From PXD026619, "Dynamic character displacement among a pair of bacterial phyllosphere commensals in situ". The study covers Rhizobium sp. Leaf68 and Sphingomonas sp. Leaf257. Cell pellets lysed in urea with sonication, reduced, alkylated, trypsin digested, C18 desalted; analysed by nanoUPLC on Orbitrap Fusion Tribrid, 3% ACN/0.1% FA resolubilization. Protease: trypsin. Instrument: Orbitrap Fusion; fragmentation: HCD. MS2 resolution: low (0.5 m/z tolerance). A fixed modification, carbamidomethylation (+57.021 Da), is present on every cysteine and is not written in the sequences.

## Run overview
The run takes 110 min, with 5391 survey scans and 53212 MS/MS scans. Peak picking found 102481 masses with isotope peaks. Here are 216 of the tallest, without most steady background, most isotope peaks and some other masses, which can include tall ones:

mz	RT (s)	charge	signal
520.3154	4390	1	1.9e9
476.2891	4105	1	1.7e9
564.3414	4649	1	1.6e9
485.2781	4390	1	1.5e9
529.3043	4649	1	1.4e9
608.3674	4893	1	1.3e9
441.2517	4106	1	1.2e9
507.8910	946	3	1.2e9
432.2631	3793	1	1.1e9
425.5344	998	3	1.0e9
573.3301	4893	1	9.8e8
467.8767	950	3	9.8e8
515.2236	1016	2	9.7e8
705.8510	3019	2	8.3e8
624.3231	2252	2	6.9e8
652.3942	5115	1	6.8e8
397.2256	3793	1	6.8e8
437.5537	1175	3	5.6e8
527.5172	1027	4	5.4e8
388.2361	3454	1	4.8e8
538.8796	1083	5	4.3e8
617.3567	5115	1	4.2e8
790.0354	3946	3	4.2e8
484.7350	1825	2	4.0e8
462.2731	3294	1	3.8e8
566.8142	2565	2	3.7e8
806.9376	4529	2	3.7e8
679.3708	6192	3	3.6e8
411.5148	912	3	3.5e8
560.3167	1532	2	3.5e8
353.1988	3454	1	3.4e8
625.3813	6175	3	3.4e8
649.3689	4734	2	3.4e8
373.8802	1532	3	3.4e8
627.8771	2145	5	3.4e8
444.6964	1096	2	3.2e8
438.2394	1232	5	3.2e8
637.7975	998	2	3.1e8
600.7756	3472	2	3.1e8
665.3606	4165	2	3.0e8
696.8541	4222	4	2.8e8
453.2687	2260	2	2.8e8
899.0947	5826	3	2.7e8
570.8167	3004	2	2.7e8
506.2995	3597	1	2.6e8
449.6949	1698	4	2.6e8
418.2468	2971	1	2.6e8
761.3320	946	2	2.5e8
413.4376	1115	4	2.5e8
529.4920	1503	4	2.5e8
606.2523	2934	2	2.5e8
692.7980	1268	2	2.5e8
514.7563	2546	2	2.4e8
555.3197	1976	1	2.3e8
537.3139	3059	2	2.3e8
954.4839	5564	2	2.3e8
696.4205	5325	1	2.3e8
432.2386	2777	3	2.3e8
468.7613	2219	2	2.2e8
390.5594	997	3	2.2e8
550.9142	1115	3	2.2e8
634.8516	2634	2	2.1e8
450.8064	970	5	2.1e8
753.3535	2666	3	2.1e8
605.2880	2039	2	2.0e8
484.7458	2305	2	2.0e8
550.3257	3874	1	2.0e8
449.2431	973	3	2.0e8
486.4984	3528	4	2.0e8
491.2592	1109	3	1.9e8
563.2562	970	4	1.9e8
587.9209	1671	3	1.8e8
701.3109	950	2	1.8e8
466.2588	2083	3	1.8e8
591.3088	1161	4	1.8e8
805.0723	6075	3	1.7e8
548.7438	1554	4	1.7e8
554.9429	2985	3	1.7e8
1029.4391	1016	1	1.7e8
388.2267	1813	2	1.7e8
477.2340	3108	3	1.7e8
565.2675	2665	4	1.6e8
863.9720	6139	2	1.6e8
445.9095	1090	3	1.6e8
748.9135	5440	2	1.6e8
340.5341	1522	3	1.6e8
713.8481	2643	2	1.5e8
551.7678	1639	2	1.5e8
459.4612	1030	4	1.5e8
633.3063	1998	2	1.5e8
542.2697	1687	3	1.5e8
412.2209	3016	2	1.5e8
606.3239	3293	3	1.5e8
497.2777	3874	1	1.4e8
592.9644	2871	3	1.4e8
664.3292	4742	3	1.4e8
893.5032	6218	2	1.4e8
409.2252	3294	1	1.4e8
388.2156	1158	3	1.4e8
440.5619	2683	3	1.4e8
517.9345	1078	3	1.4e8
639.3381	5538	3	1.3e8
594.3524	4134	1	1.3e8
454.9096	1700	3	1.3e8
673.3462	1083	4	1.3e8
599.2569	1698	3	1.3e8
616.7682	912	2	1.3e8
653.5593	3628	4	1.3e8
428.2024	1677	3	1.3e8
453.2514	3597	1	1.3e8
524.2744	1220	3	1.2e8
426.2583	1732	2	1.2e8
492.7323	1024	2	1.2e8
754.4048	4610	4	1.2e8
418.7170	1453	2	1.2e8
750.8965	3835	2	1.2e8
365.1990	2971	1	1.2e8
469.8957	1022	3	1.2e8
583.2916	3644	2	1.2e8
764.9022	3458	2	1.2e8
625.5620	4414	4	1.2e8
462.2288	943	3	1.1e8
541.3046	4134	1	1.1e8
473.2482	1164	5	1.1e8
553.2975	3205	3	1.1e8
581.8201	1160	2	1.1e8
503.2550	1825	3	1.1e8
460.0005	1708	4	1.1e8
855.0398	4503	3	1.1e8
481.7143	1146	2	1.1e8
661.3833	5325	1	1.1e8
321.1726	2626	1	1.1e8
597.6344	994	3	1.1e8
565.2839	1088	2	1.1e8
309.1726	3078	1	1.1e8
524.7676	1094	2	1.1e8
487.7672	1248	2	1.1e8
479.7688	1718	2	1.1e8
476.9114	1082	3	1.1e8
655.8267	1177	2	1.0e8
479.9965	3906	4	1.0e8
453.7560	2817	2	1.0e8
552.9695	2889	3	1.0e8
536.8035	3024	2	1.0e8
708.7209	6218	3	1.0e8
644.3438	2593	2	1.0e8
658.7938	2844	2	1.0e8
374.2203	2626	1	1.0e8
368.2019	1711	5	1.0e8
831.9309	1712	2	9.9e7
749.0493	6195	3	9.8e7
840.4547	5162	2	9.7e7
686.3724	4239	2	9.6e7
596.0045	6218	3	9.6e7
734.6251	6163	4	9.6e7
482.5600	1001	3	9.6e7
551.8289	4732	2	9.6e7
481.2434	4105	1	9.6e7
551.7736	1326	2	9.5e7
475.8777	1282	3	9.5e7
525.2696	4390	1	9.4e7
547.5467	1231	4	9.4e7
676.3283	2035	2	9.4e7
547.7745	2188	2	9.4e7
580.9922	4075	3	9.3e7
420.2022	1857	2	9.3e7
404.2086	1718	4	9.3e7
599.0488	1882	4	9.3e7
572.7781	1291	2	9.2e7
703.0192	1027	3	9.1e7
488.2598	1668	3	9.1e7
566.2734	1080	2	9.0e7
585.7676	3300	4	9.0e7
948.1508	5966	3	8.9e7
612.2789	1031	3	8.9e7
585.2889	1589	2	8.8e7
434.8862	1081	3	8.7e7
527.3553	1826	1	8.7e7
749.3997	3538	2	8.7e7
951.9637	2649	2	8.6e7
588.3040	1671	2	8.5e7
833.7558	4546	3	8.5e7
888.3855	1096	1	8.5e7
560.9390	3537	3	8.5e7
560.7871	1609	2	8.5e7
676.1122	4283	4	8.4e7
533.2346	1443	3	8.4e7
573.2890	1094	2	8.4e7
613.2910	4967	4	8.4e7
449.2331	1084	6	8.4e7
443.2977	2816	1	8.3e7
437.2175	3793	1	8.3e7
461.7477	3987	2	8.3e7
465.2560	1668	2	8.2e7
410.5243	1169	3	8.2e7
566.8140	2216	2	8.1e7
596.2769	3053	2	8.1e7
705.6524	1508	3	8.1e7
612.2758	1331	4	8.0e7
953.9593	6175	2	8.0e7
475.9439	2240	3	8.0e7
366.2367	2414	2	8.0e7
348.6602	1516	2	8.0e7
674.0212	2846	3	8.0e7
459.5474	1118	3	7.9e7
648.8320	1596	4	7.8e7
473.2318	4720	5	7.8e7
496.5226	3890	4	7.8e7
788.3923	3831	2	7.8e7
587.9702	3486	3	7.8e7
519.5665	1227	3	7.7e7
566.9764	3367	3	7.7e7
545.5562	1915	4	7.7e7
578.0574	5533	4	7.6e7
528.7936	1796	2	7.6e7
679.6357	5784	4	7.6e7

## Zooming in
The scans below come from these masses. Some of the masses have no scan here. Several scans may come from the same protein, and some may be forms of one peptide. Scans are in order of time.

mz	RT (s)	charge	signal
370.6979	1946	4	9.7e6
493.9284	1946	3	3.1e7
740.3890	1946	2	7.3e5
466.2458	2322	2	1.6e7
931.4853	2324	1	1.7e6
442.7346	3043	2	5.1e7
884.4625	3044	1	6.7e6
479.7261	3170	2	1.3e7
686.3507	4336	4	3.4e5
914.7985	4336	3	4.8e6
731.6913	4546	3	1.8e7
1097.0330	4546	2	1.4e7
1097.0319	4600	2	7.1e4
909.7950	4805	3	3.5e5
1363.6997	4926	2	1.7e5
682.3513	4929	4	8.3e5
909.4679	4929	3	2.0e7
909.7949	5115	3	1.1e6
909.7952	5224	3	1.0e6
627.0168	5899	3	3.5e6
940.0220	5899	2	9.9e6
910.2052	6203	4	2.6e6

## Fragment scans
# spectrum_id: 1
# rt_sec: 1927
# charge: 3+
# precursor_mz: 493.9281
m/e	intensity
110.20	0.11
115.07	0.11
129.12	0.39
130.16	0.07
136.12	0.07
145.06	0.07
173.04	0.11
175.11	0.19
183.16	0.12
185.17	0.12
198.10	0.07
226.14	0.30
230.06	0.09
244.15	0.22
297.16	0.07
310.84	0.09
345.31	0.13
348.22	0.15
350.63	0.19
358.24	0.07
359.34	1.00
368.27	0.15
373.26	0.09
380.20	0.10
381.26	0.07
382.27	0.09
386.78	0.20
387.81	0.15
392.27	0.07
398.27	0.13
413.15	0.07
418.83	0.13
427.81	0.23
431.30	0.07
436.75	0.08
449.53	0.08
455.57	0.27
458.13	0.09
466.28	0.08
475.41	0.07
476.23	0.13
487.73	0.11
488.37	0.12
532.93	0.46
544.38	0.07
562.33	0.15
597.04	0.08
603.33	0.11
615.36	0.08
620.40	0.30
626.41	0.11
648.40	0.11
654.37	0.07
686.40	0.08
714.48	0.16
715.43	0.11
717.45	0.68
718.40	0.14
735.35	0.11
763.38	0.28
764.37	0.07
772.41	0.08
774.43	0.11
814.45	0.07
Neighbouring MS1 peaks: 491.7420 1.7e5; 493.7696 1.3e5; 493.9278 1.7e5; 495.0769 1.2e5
Identified fragments:
175.11: y1+
345.31: y3+
620.40: y5+
310.84: y5++
717.45: y6+
359.34: y6++
427.81: y7++
532.93: y9++
597.04: y10++
654.37: y11++
173.04: b2+
626.41: b6+
763.38: b7+
382.27: b7++
603.33: y5-NH3+
145.06: a2+
398.27: b4-H2O+ or y10+++
110.20: imm H
718.40: y6+ 13C
764.37: b7+ 13C
Proposed peptide: DGDKPLHPQFVAR - confident

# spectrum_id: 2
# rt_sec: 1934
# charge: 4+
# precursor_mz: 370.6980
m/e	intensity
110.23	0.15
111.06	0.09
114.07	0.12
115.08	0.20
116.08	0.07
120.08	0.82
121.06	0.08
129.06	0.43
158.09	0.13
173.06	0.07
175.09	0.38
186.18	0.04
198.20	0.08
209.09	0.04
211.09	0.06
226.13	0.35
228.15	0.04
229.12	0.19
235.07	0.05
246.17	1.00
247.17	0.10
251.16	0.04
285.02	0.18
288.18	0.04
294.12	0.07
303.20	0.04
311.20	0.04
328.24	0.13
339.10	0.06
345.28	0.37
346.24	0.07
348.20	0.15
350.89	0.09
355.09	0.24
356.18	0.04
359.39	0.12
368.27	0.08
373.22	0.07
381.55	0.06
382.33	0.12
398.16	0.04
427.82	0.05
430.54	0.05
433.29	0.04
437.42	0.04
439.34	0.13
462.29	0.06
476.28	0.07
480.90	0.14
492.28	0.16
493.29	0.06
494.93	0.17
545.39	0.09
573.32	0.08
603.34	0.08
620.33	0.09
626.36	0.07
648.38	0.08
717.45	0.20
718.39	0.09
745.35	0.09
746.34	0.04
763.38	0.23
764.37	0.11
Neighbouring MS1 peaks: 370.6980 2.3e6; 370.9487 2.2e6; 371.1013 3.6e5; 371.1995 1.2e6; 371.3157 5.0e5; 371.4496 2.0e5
The same neutral mass as scan 1, in a different charge state and at about the same time. Shared peaks include that scan's b7+, b7++, y1+, y3+, y5+, y6+, y6++ and y7++.
Identified fragments:
175.09: y1+
246.17: y2+
345.28: y3+
492.28: y4+
620.33: y5+
717.45: y6+
359.39: y6++
427.82: y7++
173.06: b2+
288.18: b3+
626.36: b6+
763.38: b7+
382.33: b7++
494.93: b9++
158.09: y1-NH3+
228.15: y2-H2O+
229.12: y2-NH3+
328.24: y3-NH3+
603.34: y5-NH3+
398.16: b4-H2O+
745.35: b7-H2O+
120.08: imm F
493.29: y4+ 13C
718.39: y6+ 13C
764.37: b7+ 13C
Proposed peptide: DGDKPLHPQFVAR - confident

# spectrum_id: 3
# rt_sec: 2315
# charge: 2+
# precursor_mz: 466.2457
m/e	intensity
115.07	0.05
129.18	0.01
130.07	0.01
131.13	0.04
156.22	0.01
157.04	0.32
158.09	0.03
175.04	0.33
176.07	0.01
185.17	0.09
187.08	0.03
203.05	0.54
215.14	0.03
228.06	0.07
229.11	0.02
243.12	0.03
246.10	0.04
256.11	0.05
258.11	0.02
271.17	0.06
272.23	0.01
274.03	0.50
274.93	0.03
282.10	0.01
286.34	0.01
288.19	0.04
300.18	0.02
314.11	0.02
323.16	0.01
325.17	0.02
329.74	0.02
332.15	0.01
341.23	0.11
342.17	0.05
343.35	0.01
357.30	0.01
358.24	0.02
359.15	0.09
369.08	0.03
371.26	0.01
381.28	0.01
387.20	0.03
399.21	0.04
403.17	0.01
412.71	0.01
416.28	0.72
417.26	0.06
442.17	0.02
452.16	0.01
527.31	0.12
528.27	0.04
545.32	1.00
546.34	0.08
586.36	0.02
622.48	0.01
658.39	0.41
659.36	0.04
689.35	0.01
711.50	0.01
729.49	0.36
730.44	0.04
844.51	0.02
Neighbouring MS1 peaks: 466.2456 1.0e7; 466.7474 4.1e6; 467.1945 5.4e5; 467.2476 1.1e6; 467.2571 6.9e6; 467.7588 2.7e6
Identified fragments:
288.19: y2+
359.15: y3+
416.28: y4+
545.32: y5+
658.39: y6+
729.49: y7+
844.51: y8+
203.05: b2+
274.03: b3+
387.20: b4+
157.04: y1-H2O+
271.17: y2-NH3+
341.23: y3-H2O+
399.21: y4-NH3+
527.31: y5-H2O+
185.17: b2-H2O+
256.11: b3-H2O+
369.08: b4-H2O+
246.10: a3+
175.04: a2+ or y1+
417.26: y4+ 13C
546.34: y5+ 13C
659.36: y6+ 13C
730.44: y7+ 13C
Proposed peptide: SDALEGALR - confident

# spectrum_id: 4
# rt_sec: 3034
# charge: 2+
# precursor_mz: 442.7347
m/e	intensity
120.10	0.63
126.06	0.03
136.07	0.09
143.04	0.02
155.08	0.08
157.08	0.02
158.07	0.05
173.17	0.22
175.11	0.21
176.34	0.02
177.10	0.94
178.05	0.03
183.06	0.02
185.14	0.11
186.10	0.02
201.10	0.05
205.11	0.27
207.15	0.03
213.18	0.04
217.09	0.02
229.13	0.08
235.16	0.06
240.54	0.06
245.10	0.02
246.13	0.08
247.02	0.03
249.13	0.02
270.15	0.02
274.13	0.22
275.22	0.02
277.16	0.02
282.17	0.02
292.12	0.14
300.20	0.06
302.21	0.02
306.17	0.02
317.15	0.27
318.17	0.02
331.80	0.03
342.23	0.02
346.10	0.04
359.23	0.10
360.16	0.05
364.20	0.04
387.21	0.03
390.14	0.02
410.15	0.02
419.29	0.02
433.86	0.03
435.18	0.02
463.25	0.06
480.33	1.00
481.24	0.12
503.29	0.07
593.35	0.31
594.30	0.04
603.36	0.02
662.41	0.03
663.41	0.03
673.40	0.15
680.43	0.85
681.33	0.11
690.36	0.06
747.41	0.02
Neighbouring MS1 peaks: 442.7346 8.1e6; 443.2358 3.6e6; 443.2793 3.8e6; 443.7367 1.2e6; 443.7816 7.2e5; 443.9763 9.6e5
Identified fragments:
175.11: y1+
246.13: y2+
317.15: y3+
480.33: y4+
593.35: y5+
680.43: y6+
205.11: b2+
292.12: b3+
158.07: y1-NH3+
229.13: y2-NH3+
300.20: y3-NH3+
463.25: y4-NH3+
662.41: y6-H2O+
274.13: b3-H2O+
387.21: b4-H2O+
177.10: a2+
433.86: p-H2O++
120.10: imm F
136.07: imm Y
481.24: y4+ 13C
594.30: y5+ 13C
681.33: y6+ 13C
Proposed peptide: GFSLYAAR - confident

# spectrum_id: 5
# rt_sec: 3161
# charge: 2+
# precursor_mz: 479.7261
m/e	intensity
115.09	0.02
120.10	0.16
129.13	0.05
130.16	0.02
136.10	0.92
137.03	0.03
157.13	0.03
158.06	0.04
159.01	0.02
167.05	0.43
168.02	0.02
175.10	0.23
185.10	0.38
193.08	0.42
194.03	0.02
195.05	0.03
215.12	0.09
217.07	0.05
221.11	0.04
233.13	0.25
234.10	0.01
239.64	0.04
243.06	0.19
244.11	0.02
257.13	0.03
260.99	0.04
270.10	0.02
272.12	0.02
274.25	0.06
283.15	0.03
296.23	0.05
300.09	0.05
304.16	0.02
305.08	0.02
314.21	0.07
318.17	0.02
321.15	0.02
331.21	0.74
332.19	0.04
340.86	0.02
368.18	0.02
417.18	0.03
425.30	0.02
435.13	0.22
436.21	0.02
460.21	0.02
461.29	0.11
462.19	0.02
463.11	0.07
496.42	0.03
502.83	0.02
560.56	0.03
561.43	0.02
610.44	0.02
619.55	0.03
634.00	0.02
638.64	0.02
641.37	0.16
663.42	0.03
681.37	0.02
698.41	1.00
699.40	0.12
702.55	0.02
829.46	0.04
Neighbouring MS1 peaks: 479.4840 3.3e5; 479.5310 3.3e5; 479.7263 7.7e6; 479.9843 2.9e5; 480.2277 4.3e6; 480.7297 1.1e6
Identified fragments:
175.10: y1+
274.25: y2+
331.21: y3+
239.64: y4++
641.37: y5+
698.41: y6+
829.46: y7+
260.99: b2+
157.13: y1-H2O+
158.06: y1-NH3+
257.13: y2-NH3+
314.21: y3-NH3+
461.29: y4-NH3+
681.37: y6-NH3+
243.06: b2-H2O+
300.09: b3-H2O+
463.11: b4-H2O+
233.13: a2+
120.10: imm F
136.10: imm Y
462.19: y4-NH3+ 13C
699.40: y6+ 13C
Proposed peptide: EMGYFGVR - confident

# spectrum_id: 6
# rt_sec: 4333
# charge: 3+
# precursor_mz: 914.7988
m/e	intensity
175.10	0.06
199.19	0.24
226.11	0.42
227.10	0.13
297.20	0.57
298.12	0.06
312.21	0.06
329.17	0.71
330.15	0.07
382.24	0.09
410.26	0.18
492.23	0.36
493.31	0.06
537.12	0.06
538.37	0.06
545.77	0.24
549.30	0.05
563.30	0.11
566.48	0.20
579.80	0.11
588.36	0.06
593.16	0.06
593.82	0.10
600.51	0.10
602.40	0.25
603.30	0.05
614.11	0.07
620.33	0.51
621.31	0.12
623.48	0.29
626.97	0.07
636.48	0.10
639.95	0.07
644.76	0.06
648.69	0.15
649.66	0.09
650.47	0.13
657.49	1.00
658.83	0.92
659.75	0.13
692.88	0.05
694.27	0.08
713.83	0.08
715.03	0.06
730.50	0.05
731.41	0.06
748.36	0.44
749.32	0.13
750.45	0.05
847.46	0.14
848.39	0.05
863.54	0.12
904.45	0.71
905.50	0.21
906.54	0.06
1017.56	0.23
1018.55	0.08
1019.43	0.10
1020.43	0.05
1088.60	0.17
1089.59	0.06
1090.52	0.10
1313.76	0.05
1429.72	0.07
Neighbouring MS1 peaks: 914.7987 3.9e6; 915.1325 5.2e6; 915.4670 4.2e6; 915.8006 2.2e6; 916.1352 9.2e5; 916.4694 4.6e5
Identified fragments:
175.10: y1+
329.17: y3+
492.23: y4+
563.30: y5+
620.33: y6+
748.36: y7+
847.46: y8+
904.45: y9+
1017.56: y10+
1088.60: y11+
1313.76: y13+
657.49: y13++
713.83: y14++
566.48: b11++
623.48: b12++
658.83: b13++
1429.72: b14+
863.54: b17++
1090.52: b22++
312.21: y3-NH3+
731.41: y7-NH3+
199.19: a2+
493.31: y4+ 13C
621.31: y6+ 13C
848.39: y8+ 13C
905.50: y9+ 13C
1018.55: y10+ 13C
1089.59: y11+ 13C
Proposed peptide: IIGSFNHGSM(ox)ANALPQALGVQGAYPGR - confident

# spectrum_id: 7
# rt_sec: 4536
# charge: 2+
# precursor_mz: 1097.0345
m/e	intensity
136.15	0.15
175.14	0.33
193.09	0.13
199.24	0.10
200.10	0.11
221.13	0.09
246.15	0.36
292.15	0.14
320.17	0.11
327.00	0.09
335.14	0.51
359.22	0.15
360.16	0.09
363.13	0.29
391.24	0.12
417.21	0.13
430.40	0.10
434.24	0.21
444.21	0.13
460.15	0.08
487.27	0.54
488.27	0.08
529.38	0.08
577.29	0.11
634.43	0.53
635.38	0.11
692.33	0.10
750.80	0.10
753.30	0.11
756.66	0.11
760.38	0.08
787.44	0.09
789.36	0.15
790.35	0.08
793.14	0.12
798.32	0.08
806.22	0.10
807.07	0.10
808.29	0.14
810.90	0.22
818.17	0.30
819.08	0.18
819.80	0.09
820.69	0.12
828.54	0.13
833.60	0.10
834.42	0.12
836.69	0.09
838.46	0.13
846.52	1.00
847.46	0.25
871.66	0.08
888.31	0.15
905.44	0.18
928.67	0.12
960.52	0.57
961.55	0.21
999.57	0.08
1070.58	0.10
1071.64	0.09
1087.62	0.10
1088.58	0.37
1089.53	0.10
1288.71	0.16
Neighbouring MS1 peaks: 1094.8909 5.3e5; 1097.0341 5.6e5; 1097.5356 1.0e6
Identified fragments:
175.14: y1+
246.15: y2+
359.22: y3+
430.40: y4+
487.27: y5+
634.43: y6+
846.52: y8+
960.52: y9+
1088.58: y10+
1288.71: y12+
200.10: b3+
363.13: b4+
577.29: b6+
692.33: b7+
806.22: b8+
905.44: b9+
828.54: y8-H2O+
1070.58: y10-H2O+
444.21: b5-H2O+
789.36: b8-NH3+
888.31: b9-NH3+
1087.62: b11-H2O+
335.14: a4+
434.24: a5+
136.15: imm Y
488.27: y5+ 13C
635.38: y6+ 13C
790.35: b8-NH3+ 13C
847.46: y8+ 13C
961.55: y9+ 13C
1089.53: y10+ 13C
Proposed peptide: AAGYVDDNVSLQNPDFGAIAR - confident

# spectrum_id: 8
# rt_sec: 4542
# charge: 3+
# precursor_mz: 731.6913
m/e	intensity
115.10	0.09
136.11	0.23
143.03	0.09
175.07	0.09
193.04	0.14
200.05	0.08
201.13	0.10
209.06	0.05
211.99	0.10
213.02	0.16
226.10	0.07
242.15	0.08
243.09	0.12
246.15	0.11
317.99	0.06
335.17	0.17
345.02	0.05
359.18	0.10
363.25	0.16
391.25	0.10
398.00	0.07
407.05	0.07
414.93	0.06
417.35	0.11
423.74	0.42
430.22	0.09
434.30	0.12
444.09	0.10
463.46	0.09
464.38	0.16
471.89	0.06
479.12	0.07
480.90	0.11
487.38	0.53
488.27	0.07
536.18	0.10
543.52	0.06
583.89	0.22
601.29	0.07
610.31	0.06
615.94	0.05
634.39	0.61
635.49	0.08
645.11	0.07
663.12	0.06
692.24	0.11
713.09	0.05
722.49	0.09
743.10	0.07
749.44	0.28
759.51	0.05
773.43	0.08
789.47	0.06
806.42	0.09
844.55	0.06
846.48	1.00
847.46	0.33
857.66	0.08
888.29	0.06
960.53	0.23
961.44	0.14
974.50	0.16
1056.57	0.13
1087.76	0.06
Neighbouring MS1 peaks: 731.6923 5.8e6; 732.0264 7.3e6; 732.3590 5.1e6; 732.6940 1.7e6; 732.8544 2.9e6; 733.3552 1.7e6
Same neutral mass as scan 7, in a different charge state and at about the same time. Shared peaks include that scan's y1+, y2+, y3+, y4+, y5+, y6+, y8+ and y9+.
Identified fragments:
175.07: y1+
246.15: y2+
359.18: y3+
430.22: y4+
487.38: y5+
634.39: y6+
749.44: y7+
846.48: y8+
423.74: y8++
960.53: y9+
480.90: y9++
601.29: y11++
645.11: y12++
143.03: b2+
200.05: b3+
363.25: b4+
692.24: b7+
806.42: b8+
974.50: b19++
857.66: y16-H2O++
115.10: a2+
335.17: a4+
434.30: a5+
136.11: imm Y
488.27: y5+ 13C
635.49: y6+ 13C
847.46: y8+ 13C
961.44: y9+ 13C
Proposed peptide: AAGYVDDNVSLQNPDFGAIAR - confident

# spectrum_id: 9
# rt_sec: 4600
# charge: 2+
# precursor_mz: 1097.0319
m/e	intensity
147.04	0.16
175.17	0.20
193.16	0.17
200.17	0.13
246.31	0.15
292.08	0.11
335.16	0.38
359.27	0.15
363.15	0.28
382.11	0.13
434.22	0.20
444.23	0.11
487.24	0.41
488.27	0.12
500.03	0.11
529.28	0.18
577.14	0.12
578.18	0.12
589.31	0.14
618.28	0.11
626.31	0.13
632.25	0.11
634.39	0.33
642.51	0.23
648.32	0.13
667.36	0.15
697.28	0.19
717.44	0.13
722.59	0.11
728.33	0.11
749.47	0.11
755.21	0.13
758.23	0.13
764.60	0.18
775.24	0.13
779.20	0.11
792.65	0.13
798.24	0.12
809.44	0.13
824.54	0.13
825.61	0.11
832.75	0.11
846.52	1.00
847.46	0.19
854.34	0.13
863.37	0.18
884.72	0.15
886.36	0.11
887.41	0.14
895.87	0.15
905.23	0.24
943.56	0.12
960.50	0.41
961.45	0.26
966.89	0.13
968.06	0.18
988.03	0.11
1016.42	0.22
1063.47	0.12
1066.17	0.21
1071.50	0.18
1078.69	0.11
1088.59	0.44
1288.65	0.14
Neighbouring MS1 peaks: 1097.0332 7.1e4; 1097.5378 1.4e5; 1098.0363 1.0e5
Same neutral mass as scan 8, in a different charge state. The peaks in common include that scan's y1+, y2+, y3+, y5+, y6+, y7+, y8+ and y9+.
Identified fragments:
175.17: y1+
246.31: y2+
359.27: y3+
487.24: y5+
634.39: y6+
749.47: y7+
846.52: y8+
960.50: y9+
1088.59: y10+
1288.65: y12+
200.17: b3+
363.15: b4+
577.14: b6+
1071.50: y10-NH3+
444.23: b5-H2O+
887.41: b9-H2O+
335.16: a4+
434.22: a5+
488.27: y5+ 13C
847.46: y8+ 13C
961.45: y9+ 13C
Proposed peptide: AAGYVDDNVSLQNPDFGAIAR - confident

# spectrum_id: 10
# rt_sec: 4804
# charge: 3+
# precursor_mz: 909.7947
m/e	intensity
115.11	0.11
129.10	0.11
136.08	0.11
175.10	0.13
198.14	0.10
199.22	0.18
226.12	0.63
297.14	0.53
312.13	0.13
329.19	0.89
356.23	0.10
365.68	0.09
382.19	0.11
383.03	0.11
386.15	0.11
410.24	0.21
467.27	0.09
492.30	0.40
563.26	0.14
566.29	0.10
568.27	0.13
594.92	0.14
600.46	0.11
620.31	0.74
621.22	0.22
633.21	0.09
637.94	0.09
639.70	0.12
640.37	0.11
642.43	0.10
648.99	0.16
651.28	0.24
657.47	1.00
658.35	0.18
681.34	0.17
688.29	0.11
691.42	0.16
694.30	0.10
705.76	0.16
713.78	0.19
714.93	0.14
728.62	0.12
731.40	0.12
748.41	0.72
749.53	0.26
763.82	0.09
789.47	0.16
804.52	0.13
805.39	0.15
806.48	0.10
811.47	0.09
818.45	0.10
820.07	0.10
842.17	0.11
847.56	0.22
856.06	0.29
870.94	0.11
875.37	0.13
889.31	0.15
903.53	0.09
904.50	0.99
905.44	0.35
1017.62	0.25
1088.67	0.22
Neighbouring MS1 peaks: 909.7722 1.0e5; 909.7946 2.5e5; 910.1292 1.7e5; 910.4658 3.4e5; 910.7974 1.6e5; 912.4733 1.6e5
Against scan 6, this peptide measures about 15.01 Da lighter. Recurring here: that scan's y5+, y6+, y7+, y8+, y9+, y10+, y11+ and y13++. Moved by the same mass, divided by the ion's charge: scan 6's b13++ to 651.28, b17++ to 856.06.
Identified fragments:
175.10: y1+
329.19: y3+
492.30: y4+
563.26: y5+
620.31: y6+
748.41: y7+
847.56: y8+
904.50: y9+
1017.62: y10+
1088.67: y11+
657.47: y13++
842.17: y17++
651.28: b13++
856.06: b17++
731.40: y7-NH3+
642.43: b13-H2O++
811.47: b16-H2O++
199.22: a2+
136.08: imm Y
621.22: y6+ 13C
905.44: y9+ 13C
Proposed peptide: IIGSFN(deam)HGSMANALPQALGVQGAYPGR - likely; or IIGSFNHGSMAN(deam)ALPQALGVQGAYPGR - unlikely

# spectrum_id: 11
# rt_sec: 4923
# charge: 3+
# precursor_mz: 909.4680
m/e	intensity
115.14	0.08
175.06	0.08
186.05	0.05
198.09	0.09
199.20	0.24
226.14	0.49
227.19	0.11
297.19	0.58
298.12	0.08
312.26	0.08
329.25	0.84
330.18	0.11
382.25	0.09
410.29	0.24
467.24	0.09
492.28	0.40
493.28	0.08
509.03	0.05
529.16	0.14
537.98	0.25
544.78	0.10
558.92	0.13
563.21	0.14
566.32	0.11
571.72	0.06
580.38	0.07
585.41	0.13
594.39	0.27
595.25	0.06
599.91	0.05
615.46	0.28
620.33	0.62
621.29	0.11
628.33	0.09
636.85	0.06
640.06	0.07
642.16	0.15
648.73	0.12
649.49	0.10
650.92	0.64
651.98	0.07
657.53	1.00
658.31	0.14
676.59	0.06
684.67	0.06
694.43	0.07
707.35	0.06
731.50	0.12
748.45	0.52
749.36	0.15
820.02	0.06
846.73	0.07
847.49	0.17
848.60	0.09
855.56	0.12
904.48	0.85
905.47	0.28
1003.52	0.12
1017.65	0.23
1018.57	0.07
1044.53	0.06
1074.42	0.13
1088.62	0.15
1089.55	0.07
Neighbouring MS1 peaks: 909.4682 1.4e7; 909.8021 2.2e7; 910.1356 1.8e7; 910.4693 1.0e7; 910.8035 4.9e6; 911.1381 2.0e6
Relative to scan 6, this peptide measures about 15.99 Da lighter. The peaks in common include that scan's y5+, y6+, y7+, y8+, y9+, y10+, y11+ and y13++. Shifted by that mass, divided by the ion's charge: that scan's b12++ to 615.46, b13++ to 650.92, b17++ to 855.56.
Identified fragments:
175.06: y1+
329.25: y3+
492.28: y4+
563.21: y5+
620.33: y6+
748.45: y7+
847.49: y8+
904.48: y9+
1017.65: y10+
1088.62: y11+
544.78: y11++
657.53: y13++
1044.53: b10+
615.46: b12++
650.92: b13++
707.35: b14++
820.02: b16++
855.56: b17++
312.26: y3-NH3+
199.20: a2+
493.28: y4+ 13C
621.29: y6+ 13C
848.60: y8+ 13C
905.47: y9+ 13C
1018.57: y10+ 13C
1089.55: y11+ 13C
Proposed peptide: IIGSFNHGSMANALPQALGVQGAYPGR - confident

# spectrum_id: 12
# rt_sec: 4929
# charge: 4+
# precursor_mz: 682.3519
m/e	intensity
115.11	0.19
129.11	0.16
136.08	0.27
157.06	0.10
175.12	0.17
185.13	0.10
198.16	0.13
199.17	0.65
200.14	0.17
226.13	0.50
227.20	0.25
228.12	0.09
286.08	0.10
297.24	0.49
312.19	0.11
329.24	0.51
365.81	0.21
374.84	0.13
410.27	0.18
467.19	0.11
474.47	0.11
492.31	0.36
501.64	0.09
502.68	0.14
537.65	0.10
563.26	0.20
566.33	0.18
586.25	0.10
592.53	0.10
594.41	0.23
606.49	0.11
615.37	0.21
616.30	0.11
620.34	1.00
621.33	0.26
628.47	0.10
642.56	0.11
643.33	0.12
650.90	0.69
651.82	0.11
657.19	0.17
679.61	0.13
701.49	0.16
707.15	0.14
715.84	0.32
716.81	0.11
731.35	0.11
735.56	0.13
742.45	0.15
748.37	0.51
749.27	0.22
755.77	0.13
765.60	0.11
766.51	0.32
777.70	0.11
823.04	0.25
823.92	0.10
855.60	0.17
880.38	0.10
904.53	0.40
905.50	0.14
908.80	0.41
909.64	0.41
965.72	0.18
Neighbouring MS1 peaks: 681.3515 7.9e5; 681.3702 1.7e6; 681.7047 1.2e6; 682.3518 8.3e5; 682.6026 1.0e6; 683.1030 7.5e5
The same neutral mass as scan 11, at another charge and at about the same time. Recurring here: that scan's b17++, y1+, y3+, y4+, y5+, y6+, y7+ and y9+.
Identified fragments:
175.12: y1+
329.24: y3+
492.31: y4+
563.26: y5+
620.34: y6+
748.37: y7+
374.84: y7++
904.53: y9+
650.90: b13++
855.60: b17++
312.19: y3-NH3+
199.17: a2+
615.37: b6-NH3+ or b12++
136.08: imm Y
621.33: y6+ 13C
749.27: y7+ 13C
905.50: y9+ 13C
Proposed peptide: IIGSFNHGSMANALPQALGVQGAYPGR - confident

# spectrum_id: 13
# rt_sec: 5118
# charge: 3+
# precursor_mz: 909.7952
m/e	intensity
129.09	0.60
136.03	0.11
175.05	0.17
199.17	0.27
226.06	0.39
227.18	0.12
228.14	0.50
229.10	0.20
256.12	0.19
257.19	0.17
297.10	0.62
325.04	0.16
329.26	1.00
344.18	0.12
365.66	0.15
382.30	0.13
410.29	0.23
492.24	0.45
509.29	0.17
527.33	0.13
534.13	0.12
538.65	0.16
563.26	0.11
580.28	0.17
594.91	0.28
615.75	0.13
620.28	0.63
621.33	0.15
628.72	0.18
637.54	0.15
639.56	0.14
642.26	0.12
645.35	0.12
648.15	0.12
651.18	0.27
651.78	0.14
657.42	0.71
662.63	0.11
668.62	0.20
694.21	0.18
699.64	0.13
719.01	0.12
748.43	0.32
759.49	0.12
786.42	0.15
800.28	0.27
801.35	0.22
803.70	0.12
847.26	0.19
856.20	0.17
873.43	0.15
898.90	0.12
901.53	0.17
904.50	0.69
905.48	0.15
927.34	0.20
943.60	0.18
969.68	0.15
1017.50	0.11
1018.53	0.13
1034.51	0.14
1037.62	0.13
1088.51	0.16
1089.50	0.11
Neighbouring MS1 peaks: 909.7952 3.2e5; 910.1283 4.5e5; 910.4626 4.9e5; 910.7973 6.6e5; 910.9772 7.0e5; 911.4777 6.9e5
Identified fragments:
175.05: y1+
329.26: y3+
492.24: y4+
563.26: y5+
620.28: y6+
748.43: y7+
904.50: y9+
509.29: y10++
657.42: y13++
615.75: b12++
651.78: b13++
856.20: b17++
642.26: b13-H2O++
199.17: a2+
256.12: a3+
1017.50: y10+ or a10+
1088.51: y11+ or a11+
136.03: imm Y
621.33: y6+ 13C
905.48: y9+ 13C
Proposed peptide: IIGSFN(deam)HGSMANALPQALGVQGAYPGR - possible; or IIGSFNHGSMAN(deam)ALPQALGVQGAYPGR - possible

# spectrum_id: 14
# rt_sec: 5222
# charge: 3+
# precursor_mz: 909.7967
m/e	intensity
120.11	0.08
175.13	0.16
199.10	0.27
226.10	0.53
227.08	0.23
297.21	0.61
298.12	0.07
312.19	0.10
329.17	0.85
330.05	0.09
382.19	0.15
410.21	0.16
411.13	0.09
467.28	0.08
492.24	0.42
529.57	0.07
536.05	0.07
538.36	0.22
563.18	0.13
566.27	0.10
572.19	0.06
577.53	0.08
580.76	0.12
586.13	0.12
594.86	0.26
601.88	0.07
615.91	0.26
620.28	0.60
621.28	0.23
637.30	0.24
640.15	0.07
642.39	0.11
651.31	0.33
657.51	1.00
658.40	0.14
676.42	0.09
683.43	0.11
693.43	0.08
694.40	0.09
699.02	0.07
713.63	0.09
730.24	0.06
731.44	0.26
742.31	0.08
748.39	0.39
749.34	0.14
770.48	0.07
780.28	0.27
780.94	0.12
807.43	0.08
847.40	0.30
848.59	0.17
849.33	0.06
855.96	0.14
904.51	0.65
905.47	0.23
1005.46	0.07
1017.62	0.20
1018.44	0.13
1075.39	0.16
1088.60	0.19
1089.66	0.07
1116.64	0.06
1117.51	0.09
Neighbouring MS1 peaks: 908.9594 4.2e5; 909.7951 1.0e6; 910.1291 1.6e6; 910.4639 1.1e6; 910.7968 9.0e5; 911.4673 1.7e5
Compared with scan 11, the neutral mass is about 0.99 Da heavier. Recurring here: scan 11's y5+, y6+, y7+, y8+, y9+, y10+, y11+ and y13++.
Identified fragments:
175.13: y1+
329.17: y3+
492.24: y4+
563.18: y5+
620.28: y6+
748.39: y7+
847.40: y8+
904.51: y9+
1017.62: y10+
1088.60: y11+
657.51: y13++
770.48: b7+
1116.64: b11+
615.91: b12++
651.31: b13++
855.96: b17++
312.19: y3-NH3+
642.39: b13-H2O++
199.10: a2+
731.44: y7-NH3+ or y22-H2O+++
120.11: imm F
621.28: y6+ 13C
848.59: y8+ 13C
905.47: y9+ 13C
1018.44: y10+ 13C
1089.66: y11+ 13C
Proposed peptide: IIGSFN(deam)HGSMANALPQALGVQGAYPGR - likely; or IIGSFNHGSMAN(deam)ALPQALGVQGAYPGR - unlikely

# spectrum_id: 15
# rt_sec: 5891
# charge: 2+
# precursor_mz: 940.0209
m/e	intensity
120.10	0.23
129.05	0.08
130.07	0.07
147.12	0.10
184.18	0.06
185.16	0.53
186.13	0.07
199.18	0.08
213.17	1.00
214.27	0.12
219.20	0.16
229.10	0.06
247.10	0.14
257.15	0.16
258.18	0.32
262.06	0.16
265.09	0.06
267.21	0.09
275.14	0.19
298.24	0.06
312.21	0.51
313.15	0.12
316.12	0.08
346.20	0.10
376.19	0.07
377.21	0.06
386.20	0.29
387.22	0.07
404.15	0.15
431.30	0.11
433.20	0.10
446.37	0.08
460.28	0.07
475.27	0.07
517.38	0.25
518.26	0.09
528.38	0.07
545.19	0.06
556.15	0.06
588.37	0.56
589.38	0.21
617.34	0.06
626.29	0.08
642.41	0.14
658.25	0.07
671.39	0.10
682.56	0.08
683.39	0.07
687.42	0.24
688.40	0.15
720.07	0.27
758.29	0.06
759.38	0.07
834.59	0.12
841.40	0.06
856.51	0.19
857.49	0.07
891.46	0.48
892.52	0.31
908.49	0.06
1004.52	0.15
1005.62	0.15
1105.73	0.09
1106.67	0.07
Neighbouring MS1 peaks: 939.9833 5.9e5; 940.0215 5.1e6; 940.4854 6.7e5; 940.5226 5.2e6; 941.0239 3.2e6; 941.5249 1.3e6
Identified fragments:
147.12: y1+
275.14: y2+
404.15: y3+
517.38: y4+
588.37: y5+
834.59: y7+
891.46: y8+
446.37: y8++
1004.52: y9+
1105.73: y10+
213.17: b2+
312.21: b3+
129.05: y1-H2O+
257.15: y2-H2O+
258.18: y2-NH3+
386.20: y3-H2O+
185.16: a2+
431.30: a4+
687.42: y6+ or b6+
120.10: imm F
518.26: y4+ 13C
589.38: y5+ 13C
892.52: y8+ 13C
1106.67: y10+ 13C
Proposed peptide: IVVFNNSTLGFVALEQK - confident

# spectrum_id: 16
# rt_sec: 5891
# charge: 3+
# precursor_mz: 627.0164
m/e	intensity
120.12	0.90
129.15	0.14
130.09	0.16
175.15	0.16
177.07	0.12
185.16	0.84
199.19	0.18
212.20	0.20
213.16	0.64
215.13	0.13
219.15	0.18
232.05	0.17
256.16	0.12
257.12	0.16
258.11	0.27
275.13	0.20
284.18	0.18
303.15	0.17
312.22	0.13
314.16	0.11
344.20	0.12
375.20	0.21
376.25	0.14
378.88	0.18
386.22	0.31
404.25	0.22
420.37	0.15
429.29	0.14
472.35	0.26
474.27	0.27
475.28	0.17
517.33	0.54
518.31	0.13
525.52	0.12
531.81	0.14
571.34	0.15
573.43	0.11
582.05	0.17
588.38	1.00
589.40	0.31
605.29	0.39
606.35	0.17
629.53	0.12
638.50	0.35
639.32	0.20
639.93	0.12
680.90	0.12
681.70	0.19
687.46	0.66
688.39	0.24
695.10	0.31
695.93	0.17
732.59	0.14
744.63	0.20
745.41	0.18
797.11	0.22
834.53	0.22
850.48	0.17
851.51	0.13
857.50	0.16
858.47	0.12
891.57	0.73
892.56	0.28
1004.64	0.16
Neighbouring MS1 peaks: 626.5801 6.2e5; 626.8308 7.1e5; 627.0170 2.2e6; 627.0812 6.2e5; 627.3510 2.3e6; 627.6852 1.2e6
The same neutral mass as scan 15, in a different charge state and at about the same time. The peaks in common include that scan's b3+, y2+, y3+, y4+, y5+, y7+, y8+ and y9+.
Identified fragments:
275.13: y2+
404.25: y3+
517.33: y4+
588.38: y5+
834.53: y7+
891.57: y8+
1004.64: y9+
213.16: b2+
312.22: b3+
573.43: b5+
129.15: y1-H2O+
130.09: y1-NH3+
386.22: y3-H2O+
571.34: y5-NH3+
857.50: b8-H2O+
429.29: b8-H2O++
185.16: a2+
284.18: a3+
344.20: y6++ or b6++
687.46: y6+ or b6+
120.12: imm F
518.31: y4+ 13C
589.40: y5+ 13C
892.56: y8+ 13C
Proposed peptide: IVVFNNSTLGFVALEQK - confident

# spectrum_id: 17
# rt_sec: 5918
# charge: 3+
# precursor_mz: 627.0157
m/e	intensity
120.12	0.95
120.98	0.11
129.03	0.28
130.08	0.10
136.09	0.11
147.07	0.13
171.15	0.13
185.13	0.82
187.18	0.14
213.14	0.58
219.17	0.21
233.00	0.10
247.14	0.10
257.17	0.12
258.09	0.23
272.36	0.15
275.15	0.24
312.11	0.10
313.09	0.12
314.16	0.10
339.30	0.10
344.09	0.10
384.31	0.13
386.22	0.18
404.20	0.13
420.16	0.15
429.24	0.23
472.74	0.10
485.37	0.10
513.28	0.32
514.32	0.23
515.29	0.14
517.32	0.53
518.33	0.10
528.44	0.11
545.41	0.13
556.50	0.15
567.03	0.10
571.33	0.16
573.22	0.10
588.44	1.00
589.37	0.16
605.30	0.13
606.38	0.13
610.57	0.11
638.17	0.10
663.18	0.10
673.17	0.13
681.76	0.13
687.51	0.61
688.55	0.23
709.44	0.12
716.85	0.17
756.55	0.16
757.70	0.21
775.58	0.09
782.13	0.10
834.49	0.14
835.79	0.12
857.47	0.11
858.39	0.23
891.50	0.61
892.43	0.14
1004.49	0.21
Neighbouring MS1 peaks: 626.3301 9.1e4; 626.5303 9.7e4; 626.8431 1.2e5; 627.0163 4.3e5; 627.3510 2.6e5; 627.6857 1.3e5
Same neutral mass as scan 15, at another charge and at about the same time. Shared peaks include scan 15's y1+, y2+, y3+, y4+, y5+, y7+, y8+ and y9+.
Identified fragments:
147.07: y1+
275.15: y2+
404.20: y3+
517.32: y4+
588.44: y5+
687.51: y6+
834.49: y7+
891.50: y8+
1004.49: y9+
213.14: b2+
312.11: b3+
573.22: b5+
257.17: y2-H2O+
386.22: y3-H2O+
571.33: y5-NH3+
185.13: a2+
120.12: imm F
518.33: y4+ 13C
589.37: y5+ 13C
688.55: y6+ 13C
892.43: y8+ 13C
Proposed peptide: IVVFNNSTLGFVALEQK - confident

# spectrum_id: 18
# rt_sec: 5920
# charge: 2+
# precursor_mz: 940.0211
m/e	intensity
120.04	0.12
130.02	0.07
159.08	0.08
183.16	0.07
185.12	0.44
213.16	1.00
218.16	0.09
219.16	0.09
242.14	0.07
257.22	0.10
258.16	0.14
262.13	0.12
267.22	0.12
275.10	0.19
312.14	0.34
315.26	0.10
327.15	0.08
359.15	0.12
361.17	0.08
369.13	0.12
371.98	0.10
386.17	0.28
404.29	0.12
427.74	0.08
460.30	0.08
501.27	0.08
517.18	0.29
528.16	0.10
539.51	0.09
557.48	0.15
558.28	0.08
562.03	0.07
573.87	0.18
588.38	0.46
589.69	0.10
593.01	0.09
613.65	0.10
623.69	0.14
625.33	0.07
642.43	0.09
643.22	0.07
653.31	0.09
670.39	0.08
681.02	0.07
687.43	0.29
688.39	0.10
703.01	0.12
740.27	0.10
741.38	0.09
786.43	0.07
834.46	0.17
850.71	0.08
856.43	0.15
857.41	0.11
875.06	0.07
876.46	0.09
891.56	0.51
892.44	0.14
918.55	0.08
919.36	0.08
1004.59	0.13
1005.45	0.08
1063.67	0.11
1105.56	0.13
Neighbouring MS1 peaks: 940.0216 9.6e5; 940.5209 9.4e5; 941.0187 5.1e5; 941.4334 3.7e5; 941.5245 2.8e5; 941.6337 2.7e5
Same neutral mass as scan 16, in a different charge state and at about the same time. Recurring here: that scan's b3+, y2+, y3+, y4+, y5+, y7+, y8+ and y9+.
Identified fragments:
275.10: y2+
404.29: y3+
517.18: y4+
588.38: y5+
834.46: y7+
891.56: y8+
1004.59: y9+
1105.56: y10+
213.16: b2+
312.14: b3+
130.02: y1-NH3+
257.22: y2-H2O+
258.16: y2-NH3+
386.17: y3-H2O+
185.12: a2+
670.39: b6-NH3+ or y6-NH3+
687.43: y6+ or b6+
120.04: imm F
892.44: y8+ 13C
1005.45: y9+ 13C
Proposed peptide: IVVFNNSTLGFVALEQK - confident

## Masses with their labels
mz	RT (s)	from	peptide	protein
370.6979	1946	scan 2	DGDKPLHPQFVAR	poxB
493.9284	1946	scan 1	DGDKPLHPQFVAR	poxB
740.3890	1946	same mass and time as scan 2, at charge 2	DGDKPLHPQFVAR	poxB
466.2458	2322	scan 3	SDALEGALR	poxB
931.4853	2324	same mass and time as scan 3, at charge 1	SDALEGALR	poxB
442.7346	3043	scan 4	GFSLYAAR	poxB
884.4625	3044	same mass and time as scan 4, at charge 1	GFSLYAAR	poxB
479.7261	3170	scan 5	EMGYFGVR	poxB
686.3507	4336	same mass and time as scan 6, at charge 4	IIGSFNHGSM(ox)ANALPQALGVQGAYPGR	poxB
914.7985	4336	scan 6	IIGSFNHGSM(ox)ANALPQALGVQGAYPGR	poxB
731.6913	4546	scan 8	AAGYVDDNVSLQNPDFGAIAR	poxB
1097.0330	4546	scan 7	AAGYVDDNVSLQNPDFGAIAR	poxB
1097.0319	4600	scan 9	AAGYVDDNVSLQNPDFGAIAR	poxB
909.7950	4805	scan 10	IIGSFN(deam)HGSMANALPQALGVQGAYPGR (site uncertain)	poxB
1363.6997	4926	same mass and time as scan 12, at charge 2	IIGSFNHGSMANALPQALGVQGAYPGR	poxB
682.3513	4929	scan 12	IIGSFNHGSMANALPQALGVQGAYPGR	poxB
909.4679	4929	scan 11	IIGSFNHGSMANALPQALGVQGAYPGR	poxB
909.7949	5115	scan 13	IIGSFN(deam)HGSMANALPQALGVQGAYPGR (uncertain)	poxB
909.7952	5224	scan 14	IIGSFN(deam)HGSMANALPQALGVQGAYPGR (site uncertain)	poxB
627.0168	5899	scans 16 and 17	IVVFNNSTLGFVALEQK	poxB
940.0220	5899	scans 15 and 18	IVVFNNSTLGFVALEQK	poxB
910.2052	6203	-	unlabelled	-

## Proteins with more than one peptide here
- Scans 1, 2, 3, 4, 5, 6, 7, 8, 9, 10, 11, 12, 13, 14, 15, 16, 17 and 18: 7 peptides of Pyruvate dehydrogenase [ubiquinone] (poxB, A0ABU5LSY9, Sphingomonas sanguinis). These scans cover residues 354-366, 401-427, 457-502, 506-514 and 547-554 of its 574 residues.